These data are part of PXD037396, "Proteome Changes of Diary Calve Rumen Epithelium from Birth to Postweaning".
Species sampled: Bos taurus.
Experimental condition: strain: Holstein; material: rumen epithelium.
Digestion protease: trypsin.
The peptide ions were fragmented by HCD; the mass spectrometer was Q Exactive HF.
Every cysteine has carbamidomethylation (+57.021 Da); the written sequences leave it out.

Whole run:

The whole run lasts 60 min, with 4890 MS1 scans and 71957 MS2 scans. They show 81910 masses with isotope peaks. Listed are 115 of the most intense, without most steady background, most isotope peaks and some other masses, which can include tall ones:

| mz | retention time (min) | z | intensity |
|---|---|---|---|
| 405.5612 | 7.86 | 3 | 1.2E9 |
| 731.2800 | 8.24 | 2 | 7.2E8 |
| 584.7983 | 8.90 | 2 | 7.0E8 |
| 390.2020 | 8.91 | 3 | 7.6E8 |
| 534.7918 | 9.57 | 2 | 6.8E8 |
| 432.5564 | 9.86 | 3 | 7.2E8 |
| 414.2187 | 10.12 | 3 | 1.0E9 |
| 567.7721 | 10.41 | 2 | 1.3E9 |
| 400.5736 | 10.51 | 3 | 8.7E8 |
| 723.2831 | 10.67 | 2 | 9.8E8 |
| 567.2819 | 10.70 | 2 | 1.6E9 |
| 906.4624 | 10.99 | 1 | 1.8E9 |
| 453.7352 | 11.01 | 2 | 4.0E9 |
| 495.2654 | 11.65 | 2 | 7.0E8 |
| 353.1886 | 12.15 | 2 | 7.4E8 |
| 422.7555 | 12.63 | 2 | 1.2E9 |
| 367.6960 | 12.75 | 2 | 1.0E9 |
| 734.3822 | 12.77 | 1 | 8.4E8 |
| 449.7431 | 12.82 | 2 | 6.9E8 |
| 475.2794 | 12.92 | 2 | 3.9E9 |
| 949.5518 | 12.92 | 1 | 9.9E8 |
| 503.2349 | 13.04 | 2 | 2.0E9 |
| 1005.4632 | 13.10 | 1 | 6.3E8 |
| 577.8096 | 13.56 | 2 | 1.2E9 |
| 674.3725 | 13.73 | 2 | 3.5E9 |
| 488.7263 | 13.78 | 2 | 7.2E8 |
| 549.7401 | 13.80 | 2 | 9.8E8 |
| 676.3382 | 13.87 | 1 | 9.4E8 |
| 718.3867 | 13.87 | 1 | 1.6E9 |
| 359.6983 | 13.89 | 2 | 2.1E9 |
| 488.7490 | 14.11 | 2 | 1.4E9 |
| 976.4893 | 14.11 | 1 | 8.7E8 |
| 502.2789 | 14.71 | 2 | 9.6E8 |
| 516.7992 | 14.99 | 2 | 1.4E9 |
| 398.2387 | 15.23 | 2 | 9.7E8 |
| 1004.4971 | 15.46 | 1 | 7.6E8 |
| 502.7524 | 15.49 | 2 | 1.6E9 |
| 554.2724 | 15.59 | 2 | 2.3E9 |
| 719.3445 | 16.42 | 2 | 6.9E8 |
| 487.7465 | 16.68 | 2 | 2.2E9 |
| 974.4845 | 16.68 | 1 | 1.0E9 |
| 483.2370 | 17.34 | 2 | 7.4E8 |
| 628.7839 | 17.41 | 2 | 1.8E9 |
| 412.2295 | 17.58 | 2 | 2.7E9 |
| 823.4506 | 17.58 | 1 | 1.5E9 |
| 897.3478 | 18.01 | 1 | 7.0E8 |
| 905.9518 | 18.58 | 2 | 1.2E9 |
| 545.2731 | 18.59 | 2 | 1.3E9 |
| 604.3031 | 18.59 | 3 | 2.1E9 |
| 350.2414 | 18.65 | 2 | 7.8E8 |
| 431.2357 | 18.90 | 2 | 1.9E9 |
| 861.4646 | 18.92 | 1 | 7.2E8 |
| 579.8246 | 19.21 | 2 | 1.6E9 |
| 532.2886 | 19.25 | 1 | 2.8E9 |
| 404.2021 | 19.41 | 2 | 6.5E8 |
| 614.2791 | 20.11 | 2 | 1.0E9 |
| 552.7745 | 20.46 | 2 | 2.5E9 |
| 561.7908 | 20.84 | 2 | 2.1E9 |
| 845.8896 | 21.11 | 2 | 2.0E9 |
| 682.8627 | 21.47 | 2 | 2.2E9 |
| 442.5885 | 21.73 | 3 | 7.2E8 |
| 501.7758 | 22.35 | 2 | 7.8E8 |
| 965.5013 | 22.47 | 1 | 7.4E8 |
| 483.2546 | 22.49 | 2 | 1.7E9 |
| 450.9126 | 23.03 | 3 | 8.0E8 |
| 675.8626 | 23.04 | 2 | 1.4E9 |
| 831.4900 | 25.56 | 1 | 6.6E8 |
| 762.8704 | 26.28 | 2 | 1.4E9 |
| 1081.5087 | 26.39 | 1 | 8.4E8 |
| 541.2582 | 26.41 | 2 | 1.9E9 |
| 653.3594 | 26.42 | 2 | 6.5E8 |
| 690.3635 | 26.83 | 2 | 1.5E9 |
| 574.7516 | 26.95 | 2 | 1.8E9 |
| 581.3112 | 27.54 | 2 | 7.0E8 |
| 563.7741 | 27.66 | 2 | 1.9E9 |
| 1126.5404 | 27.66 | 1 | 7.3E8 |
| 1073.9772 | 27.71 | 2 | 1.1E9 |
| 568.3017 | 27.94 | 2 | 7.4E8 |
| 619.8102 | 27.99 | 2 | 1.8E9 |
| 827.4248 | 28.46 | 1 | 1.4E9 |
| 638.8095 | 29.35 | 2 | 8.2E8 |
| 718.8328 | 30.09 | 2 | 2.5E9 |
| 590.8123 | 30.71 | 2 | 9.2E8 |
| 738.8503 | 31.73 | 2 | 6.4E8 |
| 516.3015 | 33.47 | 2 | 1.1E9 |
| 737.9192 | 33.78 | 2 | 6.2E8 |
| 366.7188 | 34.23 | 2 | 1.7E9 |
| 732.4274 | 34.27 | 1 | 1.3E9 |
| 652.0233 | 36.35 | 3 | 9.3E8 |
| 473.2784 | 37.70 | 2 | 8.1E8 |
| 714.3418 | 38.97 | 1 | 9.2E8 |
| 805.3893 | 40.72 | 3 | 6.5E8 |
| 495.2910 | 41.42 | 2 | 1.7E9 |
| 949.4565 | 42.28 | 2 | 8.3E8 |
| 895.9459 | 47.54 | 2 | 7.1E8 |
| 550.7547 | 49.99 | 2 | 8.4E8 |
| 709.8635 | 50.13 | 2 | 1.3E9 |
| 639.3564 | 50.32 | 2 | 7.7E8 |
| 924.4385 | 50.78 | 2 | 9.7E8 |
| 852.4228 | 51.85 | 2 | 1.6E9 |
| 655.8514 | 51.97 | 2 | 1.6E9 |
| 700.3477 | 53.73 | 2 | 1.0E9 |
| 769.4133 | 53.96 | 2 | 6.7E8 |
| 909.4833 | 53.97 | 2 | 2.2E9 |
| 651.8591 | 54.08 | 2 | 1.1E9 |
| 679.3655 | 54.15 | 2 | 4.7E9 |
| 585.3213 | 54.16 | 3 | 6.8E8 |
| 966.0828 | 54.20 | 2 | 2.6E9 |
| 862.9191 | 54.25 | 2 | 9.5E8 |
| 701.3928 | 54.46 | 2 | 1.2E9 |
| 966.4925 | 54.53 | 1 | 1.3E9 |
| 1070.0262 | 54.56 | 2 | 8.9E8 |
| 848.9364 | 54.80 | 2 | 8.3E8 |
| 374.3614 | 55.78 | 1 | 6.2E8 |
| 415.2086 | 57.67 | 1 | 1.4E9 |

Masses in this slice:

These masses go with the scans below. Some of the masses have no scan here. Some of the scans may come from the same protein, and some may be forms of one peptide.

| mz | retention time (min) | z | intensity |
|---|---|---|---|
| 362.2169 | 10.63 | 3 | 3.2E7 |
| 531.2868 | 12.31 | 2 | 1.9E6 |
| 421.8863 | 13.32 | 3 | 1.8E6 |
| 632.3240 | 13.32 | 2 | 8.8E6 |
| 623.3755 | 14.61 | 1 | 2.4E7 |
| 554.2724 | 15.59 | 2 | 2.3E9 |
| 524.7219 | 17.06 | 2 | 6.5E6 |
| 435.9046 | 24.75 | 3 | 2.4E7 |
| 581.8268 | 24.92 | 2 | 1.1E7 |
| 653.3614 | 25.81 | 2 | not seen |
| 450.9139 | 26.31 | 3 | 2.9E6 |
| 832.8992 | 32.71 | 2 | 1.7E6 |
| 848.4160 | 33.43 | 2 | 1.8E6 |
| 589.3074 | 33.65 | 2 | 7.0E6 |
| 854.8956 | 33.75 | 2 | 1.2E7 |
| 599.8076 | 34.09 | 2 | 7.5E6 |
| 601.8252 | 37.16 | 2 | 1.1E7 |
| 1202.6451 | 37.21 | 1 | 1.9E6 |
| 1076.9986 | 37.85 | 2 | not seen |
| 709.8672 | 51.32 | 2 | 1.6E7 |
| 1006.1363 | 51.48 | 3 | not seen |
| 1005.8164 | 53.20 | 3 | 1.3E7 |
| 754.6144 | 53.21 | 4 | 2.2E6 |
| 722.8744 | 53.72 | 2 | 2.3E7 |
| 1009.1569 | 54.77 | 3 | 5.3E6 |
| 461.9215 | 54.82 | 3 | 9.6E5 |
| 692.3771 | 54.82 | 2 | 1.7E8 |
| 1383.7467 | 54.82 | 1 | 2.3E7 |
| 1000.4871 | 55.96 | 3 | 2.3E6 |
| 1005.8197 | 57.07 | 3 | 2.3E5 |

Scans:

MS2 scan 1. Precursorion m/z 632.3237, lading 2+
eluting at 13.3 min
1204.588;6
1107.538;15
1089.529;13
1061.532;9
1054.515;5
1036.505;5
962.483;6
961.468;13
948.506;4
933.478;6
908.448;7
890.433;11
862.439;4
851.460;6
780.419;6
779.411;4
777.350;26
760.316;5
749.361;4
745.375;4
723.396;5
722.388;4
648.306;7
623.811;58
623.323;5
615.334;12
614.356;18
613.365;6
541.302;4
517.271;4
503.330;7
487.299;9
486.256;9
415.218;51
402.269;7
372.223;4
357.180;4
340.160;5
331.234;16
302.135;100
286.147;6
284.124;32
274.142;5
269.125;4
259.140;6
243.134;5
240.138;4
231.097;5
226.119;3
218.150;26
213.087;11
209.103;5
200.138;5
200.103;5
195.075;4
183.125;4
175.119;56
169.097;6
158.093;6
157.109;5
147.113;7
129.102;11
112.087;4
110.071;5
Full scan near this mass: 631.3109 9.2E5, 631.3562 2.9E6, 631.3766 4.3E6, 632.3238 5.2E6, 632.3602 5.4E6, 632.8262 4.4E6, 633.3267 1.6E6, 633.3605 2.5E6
First choice: RAQYEEIAQR
Conf.: 99%
Peaks accounted for:
- 175.119: y1
- 487.299: y4
- 745.375: y6
- 908.448: y7
- 1036.505: y8
- 1107.538: y9
- 648.306: b5
- 777.350: b6
- 890.433: b7
- 961.468: b8
- 1089.529: b9
- 157.109: y1-H2O
- 158.093: y1-NH3
- 286.147: y2-NH3
- 760.316: b6-NH3
- 862.439: a7
- 933.478: a8
- 1061.532: a9
- 623.323: parent-H2O++
- 623.811: parent-NH3++
- 112.087: immonium R-NH3

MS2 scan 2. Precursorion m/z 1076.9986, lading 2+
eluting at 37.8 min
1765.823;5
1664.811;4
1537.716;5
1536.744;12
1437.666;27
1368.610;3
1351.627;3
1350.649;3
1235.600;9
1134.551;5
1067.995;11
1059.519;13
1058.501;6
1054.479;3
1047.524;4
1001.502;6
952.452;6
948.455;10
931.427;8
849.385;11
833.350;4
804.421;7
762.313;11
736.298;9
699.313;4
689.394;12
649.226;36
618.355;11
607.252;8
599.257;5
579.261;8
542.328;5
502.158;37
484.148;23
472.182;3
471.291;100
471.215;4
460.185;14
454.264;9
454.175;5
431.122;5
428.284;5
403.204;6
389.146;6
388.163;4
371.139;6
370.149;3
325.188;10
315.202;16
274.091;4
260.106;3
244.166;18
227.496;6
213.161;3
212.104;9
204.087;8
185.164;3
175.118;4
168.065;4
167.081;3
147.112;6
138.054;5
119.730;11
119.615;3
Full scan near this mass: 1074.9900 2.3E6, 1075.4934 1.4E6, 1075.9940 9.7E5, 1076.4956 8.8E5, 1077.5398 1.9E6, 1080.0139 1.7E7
First choice: QMQTQVSDTSVVLSMDNNR
Conf.: 99%
Peaks accounted for:
- 175.118: y1
- 403.204: y3
- 736.298: y6
- 849.385: y7
- 948.455: y8
- 1047.524: y9
- 1134.551: y10
- 1235.600: y11
- 1350.649: y12
- 1437.666: y13
- 1536.744: y14
- 1664.811: y15
- 1765.823: y16
- 260.106: b2
- 388.163: b3
- 931.427: y8-NH3
- 370.149: b3-H2O
- 371.139: b3-NH3
- 472.182: b4-NH3
- 599.257: b5-H2O
- 699.313: b6-NH3
- 1067.995: parent-H2O++

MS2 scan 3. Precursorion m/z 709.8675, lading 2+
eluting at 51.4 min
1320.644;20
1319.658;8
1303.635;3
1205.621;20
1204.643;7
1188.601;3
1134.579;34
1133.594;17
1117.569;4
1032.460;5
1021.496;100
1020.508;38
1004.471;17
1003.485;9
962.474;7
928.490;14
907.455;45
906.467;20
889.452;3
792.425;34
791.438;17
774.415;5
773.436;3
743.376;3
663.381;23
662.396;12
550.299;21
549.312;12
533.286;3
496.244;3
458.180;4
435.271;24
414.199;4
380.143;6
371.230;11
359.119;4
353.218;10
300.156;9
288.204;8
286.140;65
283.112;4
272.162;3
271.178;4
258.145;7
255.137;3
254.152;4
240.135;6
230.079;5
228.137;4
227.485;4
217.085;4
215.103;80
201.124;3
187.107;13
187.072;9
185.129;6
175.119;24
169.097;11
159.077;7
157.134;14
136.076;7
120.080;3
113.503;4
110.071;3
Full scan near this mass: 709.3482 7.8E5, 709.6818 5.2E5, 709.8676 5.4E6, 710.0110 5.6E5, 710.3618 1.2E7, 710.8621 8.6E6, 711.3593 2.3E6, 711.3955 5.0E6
First choice: VDALNDEINFLR
Conf.: 99%
Peaks accounted for:
- 175.119: y1
- 288.204: y2
- 435.271: y3
- 549.312: y4
- 662.396: y5
- 791.438: y6
- 906.467: y7
- 1020.508: y8
- 1133.594: y9
- 1204.643: y10
- 1319.658: y11
- 215.103: b2
- 286.140: b3
- 271.178: y2-NH3
- 773.436: y6-H2O
- 774.415: y6-NH3
- 1003.485: y8-NH3
- 496.244: b5-NH3
- 187.107: a2
- 258.145: a3
- 157.134: int. AL-CO
- 159.077: int. DA-CO
- 185.129: int. AL
- 187.072: int. DA
- 230.079: int. ND
- 300.156: int. DAL
- 359.119: int. NDE
- 414.199: int. DALN
- 120.080: immonium F

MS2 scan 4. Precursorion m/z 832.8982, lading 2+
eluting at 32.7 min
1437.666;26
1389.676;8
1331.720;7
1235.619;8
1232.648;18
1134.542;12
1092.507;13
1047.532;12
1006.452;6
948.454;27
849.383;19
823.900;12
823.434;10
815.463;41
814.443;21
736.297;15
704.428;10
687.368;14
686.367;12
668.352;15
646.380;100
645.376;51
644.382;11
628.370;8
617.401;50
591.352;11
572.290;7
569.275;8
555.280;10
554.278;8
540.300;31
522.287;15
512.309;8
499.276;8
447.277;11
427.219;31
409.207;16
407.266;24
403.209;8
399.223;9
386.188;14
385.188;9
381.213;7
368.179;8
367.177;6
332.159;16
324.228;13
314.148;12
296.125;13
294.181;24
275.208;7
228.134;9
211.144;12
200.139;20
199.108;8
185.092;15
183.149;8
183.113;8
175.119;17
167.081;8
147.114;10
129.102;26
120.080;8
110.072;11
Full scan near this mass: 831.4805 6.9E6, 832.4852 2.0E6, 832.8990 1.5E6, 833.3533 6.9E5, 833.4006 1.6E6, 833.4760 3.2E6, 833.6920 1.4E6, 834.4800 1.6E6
Against scan 2, the neutral mass is about 488.20 Da lighter. The peaks in common include scan 2's y3, y6, y7, y8, y9, y10, y11 and y13.
First choice: QVSDTSVVLSMDNNR
Conf.: 99%
Peaks accounted for:
- 175.119: y1
- 403.209: y3
- 736.297: y6
- 849.383: y7
- 948.454: y8
- 1047.532: y9
- 1134.542: y10
- 1235.619: y11
- 1437.666: y13
- 228.134: b2
- 200.139: a2
- 823.900: parent-H2O++

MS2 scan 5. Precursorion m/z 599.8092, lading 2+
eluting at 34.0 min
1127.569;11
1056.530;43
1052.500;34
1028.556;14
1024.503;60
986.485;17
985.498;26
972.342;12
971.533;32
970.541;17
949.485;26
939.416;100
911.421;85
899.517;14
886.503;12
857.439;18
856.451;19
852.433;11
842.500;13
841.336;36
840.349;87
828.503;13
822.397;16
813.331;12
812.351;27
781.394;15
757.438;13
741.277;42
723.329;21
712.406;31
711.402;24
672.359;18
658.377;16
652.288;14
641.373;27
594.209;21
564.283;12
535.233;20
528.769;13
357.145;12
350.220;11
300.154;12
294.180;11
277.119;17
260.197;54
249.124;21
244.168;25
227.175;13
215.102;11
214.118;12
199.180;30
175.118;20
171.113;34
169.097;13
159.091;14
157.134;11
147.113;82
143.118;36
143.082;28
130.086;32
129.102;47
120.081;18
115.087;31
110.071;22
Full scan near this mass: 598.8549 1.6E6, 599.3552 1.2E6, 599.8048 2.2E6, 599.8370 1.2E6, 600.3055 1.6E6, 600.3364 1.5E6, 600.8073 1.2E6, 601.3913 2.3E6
First choice: AAAENDFVVLK with a sodium ion in place of a proton (+21.982 Da) (unlocalised)
Conf.: 90%
Peaks accounted for:
- 147.113: y1
- 260.197: y2
- 856.451: y7
- 985.498: y8
- 1056.530: y9
- 528.769: y9++
- 1127.569: y10
- 564.283: y10++
- 143.082: b2
- 214.118: b3
- 594.209: b6
- 741.277: b7
- 840.349: b8
- 939.416: b9
- 1052.500: b10
- 129.102: y1-H2O
- 130.086: y1-NH3
- 115.087: a2
- 812.351: a8
- 911.421: a9
- 1024.503: a10
- 120.081: immonium F

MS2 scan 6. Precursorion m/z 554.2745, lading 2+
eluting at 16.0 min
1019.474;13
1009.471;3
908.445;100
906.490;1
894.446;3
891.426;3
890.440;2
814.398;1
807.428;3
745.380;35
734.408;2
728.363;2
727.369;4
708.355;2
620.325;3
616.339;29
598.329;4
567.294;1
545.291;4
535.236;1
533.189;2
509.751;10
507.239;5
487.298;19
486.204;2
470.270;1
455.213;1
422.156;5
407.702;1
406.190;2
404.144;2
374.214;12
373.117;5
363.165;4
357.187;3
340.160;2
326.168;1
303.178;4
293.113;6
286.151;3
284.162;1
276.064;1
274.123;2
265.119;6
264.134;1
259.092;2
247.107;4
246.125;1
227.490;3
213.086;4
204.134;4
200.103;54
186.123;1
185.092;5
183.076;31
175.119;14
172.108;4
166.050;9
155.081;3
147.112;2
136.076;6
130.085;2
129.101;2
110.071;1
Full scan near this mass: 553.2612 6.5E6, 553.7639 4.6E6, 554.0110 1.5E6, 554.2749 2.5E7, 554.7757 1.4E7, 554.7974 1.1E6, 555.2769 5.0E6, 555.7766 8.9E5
Relative to scan 1, the neutral mass is about 156.10 Da lighter. Shared peaks include scan 1's y1, y4, y6 and y7.
First choice: AQYEEIAQR
Conf.: 99%
Peaks accounted for:
- 175.119: y1
- 303.178: y2
- 374.214: y3
- 487.298: y4
- 616.339: y5
- 745.380: y6
- 908.445: y7
- 200.103: b2
- 363.165: b3
- 286.151: y2-NH3
- 357.187: y3-NH3
- 470.270: y4-NH3
- 598.329: y5-H2O
- 727.369: y6-H2O
- 728.363: y6-NH3
- 890.440: y7-H2O
- 891.426: y7-NH3
- 1019.474: y8-NH3
- 509.751: y8-H2O++
- 183.076: b2-NH3
- 172.108: a2
- 259.092: int. EE
- 265.119: int. YE-CO
- 293.113: int. YE
- 404.144: int. YEE-H2O
- 422.156: int. YEE
- 535.236: int. YEEI
- 136.076: immonium Y

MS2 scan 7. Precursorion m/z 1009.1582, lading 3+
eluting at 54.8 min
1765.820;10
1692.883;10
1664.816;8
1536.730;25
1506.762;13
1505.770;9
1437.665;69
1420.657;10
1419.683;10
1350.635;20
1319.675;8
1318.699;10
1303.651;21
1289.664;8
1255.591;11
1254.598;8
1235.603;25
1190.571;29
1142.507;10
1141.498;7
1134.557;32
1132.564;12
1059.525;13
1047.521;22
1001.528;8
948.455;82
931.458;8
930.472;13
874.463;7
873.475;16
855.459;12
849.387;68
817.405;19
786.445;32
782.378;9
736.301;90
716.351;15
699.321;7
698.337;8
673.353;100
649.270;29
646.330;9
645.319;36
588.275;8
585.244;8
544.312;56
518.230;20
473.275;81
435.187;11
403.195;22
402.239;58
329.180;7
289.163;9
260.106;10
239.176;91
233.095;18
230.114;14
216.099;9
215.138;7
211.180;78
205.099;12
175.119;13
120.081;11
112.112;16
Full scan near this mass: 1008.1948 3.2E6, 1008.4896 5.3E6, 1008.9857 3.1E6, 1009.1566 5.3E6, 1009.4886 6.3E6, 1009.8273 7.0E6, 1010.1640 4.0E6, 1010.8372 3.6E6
Compared with scan 2, this peptide measures about 872.47 Da heavier. Shared peaks include that scan's y8, y9, y10, y11, y12, y13, y14 and y16. Moved by the same mass: scan 2's b2 to 1132.564 (b10 here).
First choice: [Delta:H(2)C(2)]-VLYAAELSQMQTQVSDTSVVLSMDNNR
Conf.: 90%
Peaks accounted for:
- 175.119: y1
- 289.163: y2
- 518.230: y4
- 649.270: y5
- 736.301: y6
- 849.387: y7
- 948.455: y8
- 1047.521: y9
- 1134.557: y10
- 1235.603: y11
- 1350.635: y12
- 1437.665: y13
- 1536.730: y14
- 1765.820: y16
- 239.176: b2
- 402.239: b3
- 473.275: b4
- 544.312: b5
- 673.353: b6
- 786.445: b7
- 873.475: b8
- 1001.528: b9
- 1132.564: b10
- 855.459: b8-H2O
- 211.180: a2
- 216.099: int. SQ
- 230.114: int. QT
- 260.106: int. QM
- 329.180: int. LSQ
- 435.187: int. YAAE

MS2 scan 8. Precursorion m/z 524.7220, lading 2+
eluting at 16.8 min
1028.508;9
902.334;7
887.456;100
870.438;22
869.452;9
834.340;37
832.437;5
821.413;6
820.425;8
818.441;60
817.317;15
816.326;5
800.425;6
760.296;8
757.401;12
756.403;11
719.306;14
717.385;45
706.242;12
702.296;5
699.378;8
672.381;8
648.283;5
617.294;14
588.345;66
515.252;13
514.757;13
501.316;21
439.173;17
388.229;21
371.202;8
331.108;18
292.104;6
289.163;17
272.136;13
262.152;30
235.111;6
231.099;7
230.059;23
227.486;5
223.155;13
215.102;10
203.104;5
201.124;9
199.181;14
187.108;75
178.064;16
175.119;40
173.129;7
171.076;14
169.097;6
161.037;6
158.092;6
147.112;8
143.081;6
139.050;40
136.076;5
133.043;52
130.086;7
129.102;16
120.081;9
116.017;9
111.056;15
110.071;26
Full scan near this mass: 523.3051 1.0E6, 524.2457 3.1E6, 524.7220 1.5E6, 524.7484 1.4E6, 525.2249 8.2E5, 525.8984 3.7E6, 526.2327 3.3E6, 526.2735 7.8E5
First choice: none found

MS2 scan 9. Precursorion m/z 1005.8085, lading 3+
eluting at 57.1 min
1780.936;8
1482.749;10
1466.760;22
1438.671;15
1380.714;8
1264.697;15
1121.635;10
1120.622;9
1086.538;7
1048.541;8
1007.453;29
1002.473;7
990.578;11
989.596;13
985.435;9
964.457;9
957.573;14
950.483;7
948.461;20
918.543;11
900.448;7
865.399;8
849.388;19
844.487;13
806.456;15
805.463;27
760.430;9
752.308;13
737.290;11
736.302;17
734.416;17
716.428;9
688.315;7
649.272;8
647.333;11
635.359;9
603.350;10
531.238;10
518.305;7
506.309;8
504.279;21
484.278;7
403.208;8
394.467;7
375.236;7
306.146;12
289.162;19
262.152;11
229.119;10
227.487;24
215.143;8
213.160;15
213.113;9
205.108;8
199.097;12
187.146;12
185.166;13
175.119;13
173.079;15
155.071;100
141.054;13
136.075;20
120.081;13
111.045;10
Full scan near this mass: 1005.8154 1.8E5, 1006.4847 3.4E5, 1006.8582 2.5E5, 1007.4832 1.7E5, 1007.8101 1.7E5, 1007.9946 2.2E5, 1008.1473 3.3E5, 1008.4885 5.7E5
Compared with scan 7, this peptide measures about 10.05 Da lighter. Shared peaks include scan 7's y1, y2, y5, y6, y7 and y8.
First choice: VLYAAELSQM[Oxidation]QTQVSDTSVVLSMDNNR
Conf.: 90%
Peaks accounted for:
- 175.119: y1
- 289.162: y2
- 403.208: y3
- 649.272: y5
- 736.302: y6
- 849.388: y7
- 948.461: y8
- 213.160: b2
- 518.305: b5
- 647.333: b6
- 760.430: b7
- 185.166: a2
- 306.146: int. YAA
- 136.075: immonium Y

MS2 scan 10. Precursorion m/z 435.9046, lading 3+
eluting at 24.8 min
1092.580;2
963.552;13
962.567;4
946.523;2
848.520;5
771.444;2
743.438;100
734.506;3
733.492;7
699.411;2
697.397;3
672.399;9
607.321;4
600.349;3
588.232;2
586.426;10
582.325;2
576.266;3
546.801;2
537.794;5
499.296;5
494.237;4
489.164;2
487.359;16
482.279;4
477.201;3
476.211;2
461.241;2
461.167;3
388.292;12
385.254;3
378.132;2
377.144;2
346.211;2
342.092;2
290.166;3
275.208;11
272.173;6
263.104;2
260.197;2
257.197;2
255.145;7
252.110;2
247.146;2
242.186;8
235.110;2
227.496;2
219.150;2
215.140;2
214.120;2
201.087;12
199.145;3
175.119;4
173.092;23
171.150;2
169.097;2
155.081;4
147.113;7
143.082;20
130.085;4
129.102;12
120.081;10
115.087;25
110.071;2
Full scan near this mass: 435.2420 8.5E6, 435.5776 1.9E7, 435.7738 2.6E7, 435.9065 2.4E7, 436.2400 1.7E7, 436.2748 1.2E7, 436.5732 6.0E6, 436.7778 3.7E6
Compared with scan 5, this peptide measures about 107.09 Da heavier. The peaks in common include that scan's b2, b3 and y1. Shifted by that mass, divided by the ion's charge: scan 5's y7 to 963.552 (y8 here), y8 to 1092.580 (y9 here), y9++ to 582.325 (y10++ here).
First choice: AAAEN[Deamidated]DFVVLKK
Conf.: 99%
Peaks accounted for:
- 147.113: y1
- 275.208: y2
- 388.292: y3
- 487.359: y4
- 586.426: y5
- 733.492: y6
- 848.520: y7
- 963.552: y8
- 482.279: y8++
- 1092.580: y9
- 546.801: y9++
- 582.325: y10++
- 143.082: b2
- 214.120: b3
- 129.102: y1-H2O
- 130.085: y1-NH3
- 257.197: y2-H2O
- 946.523: y8-NH3
- 537.794: y9-H2O++
- 115.087: a2
- 346.211: int. FVV
- 378.132: int. N[Deamidated]DF
- 461.241: int. DFVV
- 477.201: int. N[Deamidated]DFV
- 120.081: immonium F

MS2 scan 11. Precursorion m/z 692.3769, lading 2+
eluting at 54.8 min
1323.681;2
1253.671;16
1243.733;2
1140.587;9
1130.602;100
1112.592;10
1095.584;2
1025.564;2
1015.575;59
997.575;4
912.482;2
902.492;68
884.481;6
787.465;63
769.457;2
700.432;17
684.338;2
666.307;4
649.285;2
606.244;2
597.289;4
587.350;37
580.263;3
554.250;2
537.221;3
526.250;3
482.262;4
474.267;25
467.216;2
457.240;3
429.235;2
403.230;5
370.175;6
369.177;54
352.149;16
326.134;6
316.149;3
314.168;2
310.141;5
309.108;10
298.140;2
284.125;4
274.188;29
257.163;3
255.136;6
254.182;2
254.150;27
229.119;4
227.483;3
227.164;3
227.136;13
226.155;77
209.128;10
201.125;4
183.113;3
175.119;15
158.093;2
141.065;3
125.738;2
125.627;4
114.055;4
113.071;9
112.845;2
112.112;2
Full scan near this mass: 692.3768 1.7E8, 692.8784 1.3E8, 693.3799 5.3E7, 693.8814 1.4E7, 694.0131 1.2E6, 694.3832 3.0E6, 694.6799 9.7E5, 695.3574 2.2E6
First choice: [Delta:H(2)C(2)]-NLDLDSIIAEVR
Conf.: 85%
Peaks accounted for:
- 175.119: y1
- 274.188: y2
- 403.230: y3
- 474.267: y4
- 587.350: y5
- 700.432: y6
- 787.465: y7
- 902.492: y8
- 1015.575: y9
- 1130.602: y10
- 141.065: b1
- 254.150: b2
- 369.177: b3
- 482.262: b4
- 597.289: b5
- 158.093: y1-NH3
- 257.163: y2-NH3
- 457.240: y4-NH3
- 769.457: y7-H2O
- 884.481: y8-H2O
- 997.575: y9-H2O
- 1112.592: y10-H2O
- 352.149: b3-NH3
- 580.263: b5-NH3
- 666.307: b6-H2O
- 113.071: a1
- 226.155: a2
- 183.113: int. SI-H2O
- 201.125: int. SI
- 229.119: int. LD
- 298.140: int. LDS-H2O
- 316.149: int. LDS
- 429.235: int. LDSI

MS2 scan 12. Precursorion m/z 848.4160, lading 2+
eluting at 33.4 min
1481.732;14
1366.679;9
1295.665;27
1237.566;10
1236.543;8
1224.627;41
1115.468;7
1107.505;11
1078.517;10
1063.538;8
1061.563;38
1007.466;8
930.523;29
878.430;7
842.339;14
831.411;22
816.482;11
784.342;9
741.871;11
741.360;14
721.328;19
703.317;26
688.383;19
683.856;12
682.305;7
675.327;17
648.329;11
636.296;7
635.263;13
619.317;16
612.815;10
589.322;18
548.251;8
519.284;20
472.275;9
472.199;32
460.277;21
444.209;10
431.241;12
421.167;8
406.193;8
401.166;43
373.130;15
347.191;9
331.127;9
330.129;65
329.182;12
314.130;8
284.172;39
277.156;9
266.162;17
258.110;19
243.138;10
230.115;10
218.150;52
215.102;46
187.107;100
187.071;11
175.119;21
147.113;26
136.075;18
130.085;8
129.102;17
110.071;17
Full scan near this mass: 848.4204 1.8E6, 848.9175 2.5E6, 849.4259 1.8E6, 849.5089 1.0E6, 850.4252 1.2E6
First choice: DVDAAYMNKVELEAK
Conf.: 99%
Peaks accounted for:
- 147.113: y1
- 218.150: y2
- 347.191: y3
- 460.277: y4
- 589.322: y5
- 688.383: y6
- 816.482: y7
- 930.523: y8
- 1061.563: y9
- 1224.627: y10
- 612.815: y10++
- 1295.665: y11
- 648.329: y11++
- 1366.679: y12
- 683.856: y12++
- 1481.732: y13
- 741.360: y13++
- 215.102: b2
- 330.129: b3
- 401.166: b4
- 472.199: b5
- 635.263: b6
- 1107.505: b10
- 1236.543: b11
- 675.327: b12++
- 129.102: y1-H2O
- 130.085: y1-NH3
- 329.182: y3-H2O
- 187.107: a2
- 444.209: a5
- 187.071: int. DA
- 258.110: int. DAA
- 136.075: immonium Y

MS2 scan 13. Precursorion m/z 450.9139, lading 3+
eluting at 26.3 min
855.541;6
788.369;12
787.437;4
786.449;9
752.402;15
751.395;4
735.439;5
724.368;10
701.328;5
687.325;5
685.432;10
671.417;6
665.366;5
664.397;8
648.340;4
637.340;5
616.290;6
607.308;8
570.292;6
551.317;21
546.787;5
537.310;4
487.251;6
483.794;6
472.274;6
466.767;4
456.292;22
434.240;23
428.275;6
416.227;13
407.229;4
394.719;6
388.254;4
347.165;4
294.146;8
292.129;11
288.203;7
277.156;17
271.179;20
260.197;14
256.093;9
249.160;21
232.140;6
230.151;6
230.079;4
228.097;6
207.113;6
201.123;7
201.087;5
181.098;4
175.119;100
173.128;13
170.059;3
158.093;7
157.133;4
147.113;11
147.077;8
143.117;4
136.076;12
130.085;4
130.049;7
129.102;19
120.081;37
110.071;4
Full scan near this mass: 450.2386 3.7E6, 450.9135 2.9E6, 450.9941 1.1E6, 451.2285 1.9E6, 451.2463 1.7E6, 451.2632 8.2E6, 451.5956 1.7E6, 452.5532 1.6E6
First choice: SKAEAEALYQIK
Conf.: 90%
Peaks accounted for:
- 147.113: y1
- 260.197: y2
- 388.254: y3
- 551.317: y4
- 664.397: y5
- 735.439: y6
- 487.251: b5
- 616.290: b6
- 687.325: b7
- 129.102: y1-H2O
- 130.085: y1-NH3
- 136.076: immonium Y

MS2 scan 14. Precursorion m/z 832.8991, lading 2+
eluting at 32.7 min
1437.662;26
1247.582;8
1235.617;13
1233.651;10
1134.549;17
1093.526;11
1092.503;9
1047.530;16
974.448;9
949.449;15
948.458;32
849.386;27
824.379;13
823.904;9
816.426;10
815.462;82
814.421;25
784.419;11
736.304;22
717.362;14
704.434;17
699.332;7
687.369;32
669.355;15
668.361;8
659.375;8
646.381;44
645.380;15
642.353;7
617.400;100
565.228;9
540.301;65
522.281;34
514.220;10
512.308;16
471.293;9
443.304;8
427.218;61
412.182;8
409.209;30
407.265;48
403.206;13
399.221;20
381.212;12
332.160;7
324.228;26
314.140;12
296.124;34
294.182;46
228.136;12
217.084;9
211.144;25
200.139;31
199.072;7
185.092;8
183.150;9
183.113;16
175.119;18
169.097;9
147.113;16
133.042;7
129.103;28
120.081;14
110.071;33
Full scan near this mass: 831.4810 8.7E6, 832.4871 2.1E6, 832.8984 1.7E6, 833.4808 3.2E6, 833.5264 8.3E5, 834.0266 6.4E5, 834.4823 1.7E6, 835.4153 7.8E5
The same precursor as scan 4 and at about the same time. The peaks in common include that scan's y3, y6, y7, y8, y9, y10, y11 and y13.
First choice: QVSDTSVVLSMDNNR
Conf.: 99%
Peaks accounted for:
- 175.119: y1
- 403.206: y3
- 736.304: y6
- 849.386: y7
- 948.458: y8
- 1047.530: y9
- 1134.549: y10
- 1235.617: y11
- 1437.662: y13
- 228.136: b2
- 816.426: b8
- 412.182: b4-H2O
- 514.220: b5-NH3
- 699.332: b7-H2O
- 200.139: a2
- 823.904: parent-H2O++
- 824.379: parent-NH3++

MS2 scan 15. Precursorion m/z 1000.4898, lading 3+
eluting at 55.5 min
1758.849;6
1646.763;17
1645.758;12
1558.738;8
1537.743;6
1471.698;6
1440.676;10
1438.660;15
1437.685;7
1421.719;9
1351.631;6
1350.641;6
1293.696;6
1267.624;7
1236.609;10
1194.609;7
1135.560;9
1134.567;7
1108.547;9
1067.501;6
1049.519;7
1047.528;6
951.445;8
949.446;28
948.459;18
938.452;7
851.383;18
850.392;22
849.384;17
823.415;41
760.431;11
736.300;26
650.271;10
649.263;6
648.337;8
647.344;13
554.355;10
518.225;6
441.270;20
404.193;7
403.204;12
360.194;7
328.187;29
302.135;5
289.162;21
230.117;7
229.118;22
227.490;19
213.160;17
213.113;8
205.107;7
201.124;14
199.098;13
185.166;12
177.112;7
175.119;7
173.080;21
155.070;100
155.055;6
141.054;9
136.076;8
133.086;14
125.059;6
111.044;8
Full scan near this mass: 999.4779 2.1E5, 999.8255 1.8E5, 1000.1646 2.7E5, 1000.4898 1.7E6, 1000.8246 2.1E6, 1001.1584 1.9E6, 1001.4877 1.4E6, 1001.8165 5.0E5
Against scan 9, this peptide measures about 15.96 Da lighter. Recurring here: that scan's b7, y1, y2, y3, y5, y6, y7 and y8.
First choice: VLYAAELSQMQTQVSDTSVVLSMDNNR
Conf.: 99%
Peaks accounted for:
- 175.119: y1
- 289.162: y2
- 403.204: y3
- 518.225: y4
- 649.263: y5
- 736.300: y6
- 849.384: y7
- 948.459: y8
- 1047.528: y9
- 1134.567: y10
- 1350.641: y12
- 1437.685: y13
- 213.160: b2
- 647.344: b6
- 760.431: b7
- 1646.763: y15-H2O
- 938.452: y17-H2O++
- 185.166: a2
- 302.135: int. VSD
- 136.076: immonium Y

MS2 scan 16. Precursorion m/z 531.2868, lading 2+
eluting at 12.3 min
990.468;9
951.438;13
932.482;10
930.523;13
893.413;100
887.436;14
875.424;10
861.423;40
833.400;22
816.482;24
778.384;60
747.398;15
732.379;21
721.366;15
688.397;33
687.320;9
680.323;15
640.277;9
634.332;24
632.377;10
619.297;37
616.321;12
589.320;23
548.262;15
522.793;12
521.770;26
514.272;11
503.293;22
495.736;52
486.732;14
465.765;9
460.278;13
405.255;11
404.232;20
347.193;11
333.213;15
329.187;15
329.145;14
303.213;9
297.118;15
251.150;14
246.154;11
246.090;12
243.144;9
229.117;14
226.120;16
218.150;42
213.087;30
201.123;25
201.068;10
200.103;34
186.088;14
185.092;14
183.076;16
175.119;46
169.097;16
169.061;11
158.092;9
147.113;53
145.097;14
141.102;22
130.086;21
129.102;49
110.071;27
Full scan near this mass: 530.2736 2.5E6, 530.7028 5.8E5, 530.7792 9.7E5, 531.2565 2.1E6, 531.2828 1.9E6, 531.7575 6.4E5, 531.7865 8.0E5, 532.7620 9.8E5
Relative to scan 12, the neutral mass is about 634.26 Da lighter. Shared peaks include scan 12's y1, y2, y3, y4, y5, y7 and y8.
First choice: MNKVELEAK
Conf.: 99%
Peaks accounted for:
- 147.113: y1
- 218.150: y2
- 347.193: y3
- 460.278: y4
- 589.320: y5
- 816.482: y7
- 930.523: y8
- 465.765: y8++
- 246.090: b2
- 129.102: y1-H2O
- 130.086: y1-NH3
- 201.123: y2-NH3

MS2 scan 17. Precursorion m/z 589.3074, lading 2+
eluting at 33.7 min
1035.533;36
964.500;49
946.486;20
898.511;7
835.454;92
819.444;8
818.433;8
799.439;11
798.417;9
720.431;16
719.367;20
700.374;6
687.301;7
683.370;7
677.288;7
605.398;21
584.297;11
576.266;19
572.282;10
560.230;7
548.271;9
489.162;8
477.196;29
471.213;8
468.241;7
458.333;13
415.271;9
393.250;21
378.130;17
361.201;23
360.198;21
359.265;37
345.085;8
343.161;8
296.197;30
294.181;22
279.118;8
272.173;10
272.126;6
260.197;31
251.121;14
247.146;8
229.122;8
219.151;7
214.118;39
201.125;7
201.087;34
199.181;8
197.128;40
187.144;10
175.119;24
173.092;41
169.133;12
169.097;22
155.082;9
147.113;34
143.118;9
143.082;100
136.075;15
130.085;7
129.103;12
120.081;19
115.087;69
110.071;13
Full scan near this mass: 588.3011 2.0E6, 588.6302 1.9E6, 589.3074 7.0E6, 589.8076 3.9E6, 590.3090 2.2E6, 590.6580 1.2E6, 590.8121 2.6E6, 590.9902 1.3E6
Compared with scan 10, this peptide measures about 128.09 Da lighter. The peaks in common include that scan's b2, b3 and y1. Shifted by that mass: scan 10's y3 to 260.197 (y2 here), y4 to 359.265 (y3 here), y5 to 458.333 (y4 here), y6 to 605.398 (y5 here), y7 to 720.431 (y6 here).
First choice: AAAEN[Deamidated]DFVVLK
Conf.: 99%
Peaks accounted for:
- 147.113: y1
- 260.197: y2
- 359.265: y3
- 458.333: y4
- 605.398: y5
- 720.431: y6
- 835.454: y7
- 964.500: y8
- 1035.533: y9
- 143.082: b2
- 214.118: b3
- 343.161: b4
- 129.103: y1-H2O
- 130.085: y1-NH3
- 818.433: y7-NH3
- 946.486: y8-H2O
- 115.087: a2
- 173.092: int. AE-CO
- 201.087: int. AE
- 219.151: int. FV-CO
- 247.146: int. FV
- 272.126: int. AAE
- 378.130: int. N[Deamidated]DF
- 477.196: int. N[Deamidated]DFV
- 120.081: immonium F
- 819.444: y7-NH3 M+1

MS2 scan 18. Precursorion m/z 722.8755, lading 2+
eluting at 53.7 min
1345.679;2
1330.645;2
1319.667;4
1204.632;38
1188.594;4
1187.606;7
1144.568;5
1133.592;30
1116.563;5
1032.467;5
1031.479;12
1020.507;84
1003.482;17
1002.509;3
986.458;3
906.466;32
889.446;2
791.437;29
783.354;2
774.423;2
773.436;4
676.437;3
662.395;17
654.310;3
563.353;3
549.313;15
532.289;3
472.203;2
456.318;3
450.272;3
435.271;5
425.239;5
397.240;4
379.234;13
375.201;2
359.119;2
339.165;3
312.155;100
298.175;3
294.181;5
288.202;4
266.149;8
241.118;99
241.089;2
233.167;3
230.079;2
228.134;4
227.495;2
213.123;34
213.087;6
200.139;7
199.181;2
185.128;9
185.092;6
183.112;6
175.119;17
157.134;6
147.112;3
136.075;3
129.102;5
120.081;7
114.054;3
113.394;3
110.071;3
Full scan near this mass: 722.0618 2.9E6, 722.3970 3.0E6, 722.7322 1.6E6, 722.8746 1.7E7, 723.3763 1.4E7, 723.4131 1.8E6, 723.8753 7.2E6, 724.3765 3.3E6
Against scan 3, this peptide measures about 26.02 Da heavier. The peaks in common include that scan's y4, y5, y6, y7, y8, y9, y10 and y11. Moved by the same mass: that scan's b2 to 241.118, b3 to 312.155.
First choice: [Delta:H(2)C(2)]-VDALNDEINFLR
Conf.: 85%
Peaks accounted for:
- 175.119: y1
- 288.202: y2
- 435.271: y3
- 549.313: y4
- 662.395: y5
- 791.437: y6
- 906.466: y7
- 1020.507: y8
- 1133.592: y9
- 1204.632: y10
- 1319.667: y11
- 241.118: b2
- 312.155: b3
- 425.239: b4
- 654.310: b6
- 783.354: b7
- 532.289: y4-NH3
- 773.436: y6-H2O
- 889.446: y7-NH3
- 1002.509: y8-H2O
- 1003.482: y8-NH3
- 1116.563: y9-NH3
- 1187.606: y10-NH3
- 213.123: a2
- 157.134: int. AL-CO
- 185.128: int. AL
- 200.139: int. LN-CO
- 228.134: int. LN
- 230.079: int. ND
- 359.119: int. NDE
- 375.201: int. INF
- 472.203: int. LNDE
- 120.081: immonium F

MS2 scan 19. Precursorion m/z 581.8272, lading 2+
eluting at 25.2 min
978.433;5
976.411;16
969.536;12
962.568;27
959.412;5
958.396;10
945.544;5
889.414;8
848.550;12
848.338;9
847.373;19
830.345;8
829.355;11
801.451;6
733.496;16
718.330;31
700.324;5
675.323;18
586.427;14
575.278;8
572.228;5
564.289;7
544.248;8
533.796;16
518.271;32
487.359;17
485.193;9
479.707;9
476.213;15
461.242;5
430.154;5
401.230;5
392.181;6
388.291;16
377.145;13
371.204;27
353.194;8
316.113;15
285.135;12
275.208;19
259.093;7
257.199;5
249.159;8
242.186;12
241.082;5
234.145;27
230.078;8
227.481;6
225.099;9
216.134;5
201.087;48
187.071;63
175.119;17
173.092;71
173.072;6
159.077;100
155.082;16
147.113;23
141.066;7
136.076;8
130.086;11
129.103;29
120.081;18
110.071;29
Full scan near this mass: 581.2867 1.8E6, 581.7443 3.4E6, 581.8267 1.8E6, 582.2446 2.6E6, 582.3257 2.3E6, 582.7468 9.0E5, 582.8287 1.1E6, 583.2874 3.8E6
Compared with scan 10, this peptide measures about 143.05 Da lighter. Shared peaks include scan 10's y1, y2, y3, y4, y5 and y6.
First choice: AENDFVVLKK
Conf.: 99%
Peaks accounted for:
- 147.113: y1
- 275.208: y2
- 388.291: y3
- 487.359: y4
- 586.427: y5
- 733.496: y6
- 962.568: y8
- 201.087: b2
- 430.154: b4
- 129.103: y1-H2O
- 130.086: y1-NH3
- 257.199: y2-H2O
- 945.544: y8-NH3
- 173.092: a2
- 377.145: int. NDF
- 461.242: int. DFVV
- 476.213: int. NDFV
- 120.081: immonium F

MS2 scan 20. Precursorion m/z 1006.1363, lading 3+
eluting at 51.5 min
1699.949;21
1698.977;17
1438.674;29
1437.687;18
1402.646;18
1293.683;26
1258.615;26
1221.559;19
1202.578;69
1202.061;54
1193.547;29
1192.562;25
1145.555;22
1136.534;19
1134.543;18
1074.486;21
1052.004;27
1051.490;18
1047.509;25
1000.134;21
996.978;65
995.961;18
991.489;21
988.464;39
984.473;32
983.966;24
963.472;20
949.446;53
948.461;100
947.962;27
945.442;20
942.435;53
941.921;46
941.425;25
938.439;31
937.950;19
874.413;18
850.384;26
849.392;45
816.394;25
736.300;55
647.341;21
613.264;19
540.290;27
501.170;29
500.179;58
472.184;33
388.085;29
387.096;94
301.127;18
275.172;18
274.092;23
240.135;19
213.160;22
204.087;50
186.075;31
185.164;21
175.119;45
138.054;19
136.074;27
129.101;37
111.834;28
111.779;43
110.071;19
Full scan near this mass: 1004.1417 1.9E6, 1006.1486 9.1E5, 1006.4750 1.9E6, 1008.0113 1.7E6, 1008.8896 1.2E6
First choice: VLYAAELSQM[Oxidation]QTQ[Deamidated]VSDTSVVLSMDNNR
Conf.: 25%
Next best: VLYAAELSQM[Oxidation]Q[Deamidated]TQVSDTSVVLSMDNNR - 20%; VLYAAELSQ[Deamidated]M[Oxidation]QTQVSDTSVVLSMDNNR - 20%; VLYAAELSQM[Oxidation]QTQVSDTSVVLSMDNNR with an M+1 precursor - 20%
Peaks accounted for, assuming the first:
- 175.119: y1
- 736.300: y6
- 849.392: y7
- 948.461: y8
- 1047.509: y9
- 1134.543: y10
- 1437.687: y13
- 947.962: y17++
- 1402.646: y25++
- 213.160: b2
- 647.341: b6
- 185.164: a2
- 1000.134: parent-H2O+++
- 136.074: immonium Y

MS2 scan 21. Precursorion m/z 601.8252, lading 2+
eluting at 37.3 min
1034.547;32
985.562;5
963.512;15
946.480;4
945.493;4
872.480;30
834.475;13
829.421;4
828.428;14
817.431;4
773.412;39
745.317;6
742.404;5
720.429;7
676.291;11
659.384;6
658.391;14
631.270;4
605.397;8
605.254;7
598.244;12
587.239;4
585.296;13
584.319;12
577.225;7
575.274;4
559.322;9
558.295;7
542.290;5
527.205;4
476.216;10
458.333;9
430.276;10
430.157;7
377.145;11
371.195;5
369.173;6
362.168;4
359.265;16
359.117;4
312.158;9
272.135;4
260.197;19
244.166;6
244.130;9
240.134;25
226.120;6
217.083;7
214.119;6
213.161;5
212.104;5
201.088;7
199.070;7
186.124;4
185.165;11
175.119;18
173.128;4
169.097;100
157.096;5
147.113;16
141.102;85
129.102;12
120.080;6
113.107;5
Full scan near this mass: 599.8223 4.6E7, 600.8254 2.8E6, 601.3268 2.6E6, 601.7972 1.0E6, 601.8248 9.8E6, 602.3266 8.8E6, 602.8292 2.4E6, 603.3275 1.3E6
Compared with scan 5, this peptide measures about 4.03 Da heavier. Shared peaks include that scan's y1 and y2. Moved by the same mass: scan 5's b6 to 598.244, b7 to 745.317.
First choice: [Delta:H(2)C(2)]-AAAENDFVVLK
Conf.: 90%
Peaks accounted for:
- 147.113: y1
- 260.197: y2
- 359.265: y3
- 458.333: y4
- 605.397: y5
- 720.429: y6
- 834.475: y7
- 963.512: y8
- 1034.547: y9
- 169.097: b2
- 240.134: b3
- 369.173: b4
- 598.244: b6
- 745.317: b7
- 129.102: y1-H2O
- 946.480: y8-NH3
- 141.102: a2
- 185.165: int. VL-CO
- 201.088: int. AE
- 213.161: int. VL
- 359.117: int. END
- 362.168: int. DFV
- 377.145: int. NDF
- 430.157: int. AEND
- 476.216: int. NDFV
- 120.080: immonium F

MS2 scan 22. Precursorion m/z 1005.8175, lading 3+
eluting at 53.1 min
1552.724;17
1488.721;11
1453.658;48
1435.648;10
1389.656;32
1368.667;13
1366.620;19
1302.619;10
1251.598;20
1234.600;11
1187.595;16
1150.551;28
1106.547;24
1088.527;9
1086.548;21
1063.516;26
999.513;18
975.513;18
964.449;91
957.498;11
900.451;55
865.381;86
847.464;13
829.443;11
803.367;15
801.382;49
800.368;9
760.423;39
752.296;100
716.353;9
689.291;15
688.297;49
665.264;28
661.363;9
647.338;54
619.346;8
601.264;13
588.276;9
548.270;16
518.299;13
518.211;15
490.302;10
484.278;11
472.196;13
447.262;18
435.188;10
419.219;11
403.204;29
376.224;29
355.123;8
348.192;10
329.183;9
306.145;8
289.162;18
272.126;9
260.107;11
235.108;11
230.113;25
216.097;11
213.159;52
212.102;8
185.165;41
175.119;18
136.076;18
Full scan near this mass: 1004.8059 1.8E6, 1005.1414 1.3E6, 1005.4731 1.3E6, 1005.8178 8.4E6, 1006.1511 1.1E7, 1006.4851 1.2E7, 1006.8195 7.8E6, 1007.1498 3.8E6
The same precursor as scan 9, but 4 min earlier. A modification may sit on another residue here, which would move the fragments between the two sites. Shared peaks include scan 9's b2, b5, b6, b7, y1, y2 and y3.
First choice: VLYAAELSQMQTQVSDTSVVLSM[Oxidation]DNNR
Conf.: 99%
Peaks accounted for:
- 175.119: y1
- 289.162: y2
- 403.204: y3
- 665.264: y5
- 752.296: y6
- 865.381: y7
- 964.449: y8
- 1063.516: y9
- 1150.551: y10
- 1251.598: y11
- 1366.620: y12
- 1453.658: y13
- 1552.724: y14
- 213.159: b2
- 376.224: b3
- 447.262: b4
- 518.299: b5
- 647.338: b6
- 760.423: b7
- 975.513: b9
- 1106.547: b10
- 1234.600: b11
- 601.264: y5-CH4SO
- 688.297: y6-CH4SO
- 801.382: y7-CH4SO
- 900.451: y8-CH4SO
- 999.513: y9-CH4SO
- 1086.548: y10-CH4SO
- 1187.595: y11-CH4SO
- 1302.619: y12-CH4SO
- 1389.656: y13-CH4SO
- 1435.648: y13-H2O
- 1488.721: y14-CH4SO
- 829.443: b8-H2O
- 957.498: b9-H2O
- 185.165: a2
- 490.302: a5
- 619.346: a6
- 212.102: int. QT-H2O
- 216.097: int. SQ
- 230.113: int. QT
- 235.108: int. YA
- 260.107: int. QM
- 272.126: int. AAE
- 306.145: int. YAA
- 329.183: int. LSQ
- 348.192: int. LYA
- 435.188: int. YAAE
- 136.076: immonium Y

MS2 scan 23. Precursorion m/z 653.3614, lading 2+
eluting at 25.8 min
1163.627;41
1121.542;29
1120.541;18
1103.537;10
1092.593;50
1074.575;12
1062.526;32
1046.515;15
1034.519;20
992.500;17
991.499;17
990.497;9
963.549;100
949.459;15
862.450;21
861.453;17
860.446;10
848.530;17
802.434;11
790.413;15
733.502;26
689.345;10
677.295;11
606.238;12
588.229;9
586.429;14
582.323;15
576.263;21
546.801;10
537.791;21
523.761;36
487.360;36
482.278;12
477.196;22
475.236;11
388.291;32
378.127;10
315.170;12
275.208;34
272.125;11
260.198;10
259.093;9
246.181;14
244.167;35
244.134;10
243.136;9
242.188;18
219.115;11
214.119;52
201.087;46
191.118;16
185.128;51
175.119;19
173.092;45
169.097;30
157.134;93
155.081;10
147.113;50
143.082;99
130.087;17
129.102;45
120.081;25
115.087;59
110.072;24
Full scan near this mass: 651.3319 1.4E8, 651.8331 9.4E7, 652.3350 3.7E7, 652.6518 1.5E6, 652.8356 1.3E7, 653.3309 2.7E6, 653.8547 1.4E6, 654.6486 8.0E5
The same neutral mass as scan 10, in a different charge state. Shared peaks include scan 10's y5, y6, y7, y8, y8++, y9, y9++ and y10++.
First choice: AAAEN[Deamidated]DFVVLKK
Conf.: 90%
Peaks accounted for:
- 147.113: y1
- 275.208: y2
- 388.291: y3
- 487.360: y4
- 586.429: y5
- 733.502: y6
- 848.530: y7
- 963.549: y8
- 482.278: y8++
- 1092.593: y9
- 546.801: y9++
- 1163.627: y10
- 582.323: y10++
- 143.082: b2
- 214.119: b3
- 129.102: y1-H2O
- 130.087: y1-NH3
- 1074.575: y9-H2O
- 537.791: y9-H2O++
- 115.087: a2
- 173.092: int. AE-CO
- 201.087: int. AE
- 242.188: int. LK
- 272.125: int. AAE
- 378.127: int. N[Deamidated]DF
- 477.196: int. N[Deamidated]DFV
- 120.081: immonium F

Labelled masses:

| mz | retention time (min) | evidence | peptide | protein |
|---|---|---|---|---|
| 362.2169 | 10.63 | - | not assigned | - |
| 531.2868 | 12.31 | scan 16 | MNKVELEAK | KRT4 (or a close relative) |
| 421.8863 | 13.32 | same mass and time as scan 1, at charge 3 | RAQYEEIAQR | KRT4 |
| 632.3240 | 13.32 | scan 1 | RAQYEEIAQR | KRT4 |
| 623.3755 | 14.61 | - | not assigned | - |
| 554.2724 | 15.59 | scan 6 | AQYEEIAQR | KRT4 |
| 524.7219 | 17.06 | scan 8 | not assigned | - |
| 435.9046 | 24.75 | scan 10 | AAAEN[Deamidated]DFVVLKK | KRT4 |
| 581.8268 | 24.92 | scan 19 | AENDFVVLKK | KRT4 |
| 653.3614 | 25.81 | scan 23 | AAAEN[Deamidated]DFVVLKK | KRT4 |
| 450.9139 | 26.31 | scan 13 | SKAEAEALYQIK | KRT4 |
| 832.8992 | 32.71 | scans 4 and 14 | QVSDTSVVLSMDNNR | KRT4 |
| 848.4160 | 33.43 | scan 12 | DVDAAYMNKVELEAK | KRT4 |
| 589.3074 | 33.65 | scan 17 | AAAEN[Deamidated]DFVVLK | KRT4 |
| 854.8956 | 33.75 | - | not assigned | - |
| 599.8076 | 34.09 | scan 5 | AAAENDFVVLK + a sodium ion in place of a proton (+21.982 Da) (site open) | KRT4 |
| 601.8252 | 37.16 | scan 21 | [Delta:H(2)C(2)]-AAAENDFVVLK | KRT4 |
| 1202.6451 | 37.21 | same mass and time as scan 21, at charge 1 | [Delta:H(2)C(2)]-AAAENDFVVLK | KRT4 |
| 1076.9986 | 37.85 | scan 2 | QMQTQVSDTSVVLSMDNNR | KRT4 |
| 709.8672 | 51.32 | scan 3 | VDALNDEINFLR | KRT4 |
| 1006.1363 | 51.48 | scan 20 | VLYAAELSQM[Oxidation]QTQ[Deamidated]VSDTSVVLSMDNNR (modification uncertain) | KRT4 |
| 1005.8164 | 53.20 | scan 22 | VLYAAELSQMQTQVSDTSVVLSM[Oxidation]DNNR | KRT4 |
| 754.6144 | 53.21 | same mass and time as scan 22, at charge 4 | VLYAAELSQMQTQVSDTSVVLSM[Oxidation]DNNR | KRT4 |
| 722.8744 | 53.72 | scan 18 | [Delta:H(2)C(2)]-VDALNDEINFLR | KRT4 |
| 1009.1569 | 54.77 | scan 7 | [Delta:H(2)C(2)]-VLYAAELSQMQTQVSDTSVVLSMDNNR | KRT4 |
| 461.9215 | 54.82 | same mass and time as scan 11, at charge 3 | [Delta:H(2)C(2)]-NLDLDSIIAEVR | KRT4 |
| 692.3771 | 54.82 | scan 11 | [Delta:H(2)C(2)]-NLDLDSIIAEVR | KRT4 |
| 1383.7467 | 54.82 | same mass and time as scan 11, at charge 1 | [Delta:H(2)C(2)]-NLDLDSIIAEVR | KRT4 |
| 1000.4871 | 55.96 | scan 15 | VLYAAELSQMQTQVSDTSVVLSMDNNR | KRT4 |
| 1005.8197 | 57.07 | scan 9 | VLYAAELSQM[Oxidation]QTQVSDTSVVLSMDNNR | KRT4 |

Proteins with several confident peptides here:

- Scans 1, 2, 3, 4, 5, 6, 7, 9, 10, 11, 12, 13, 14, 15, 16, 17, 18, 19, 20, 21, 22 and 23: 13 peptides of KRT4 protein (KRT4, A4IFP2). These scans cover residues 245-343 of its 549 residues. 1 of the peptides could also come from a close relative.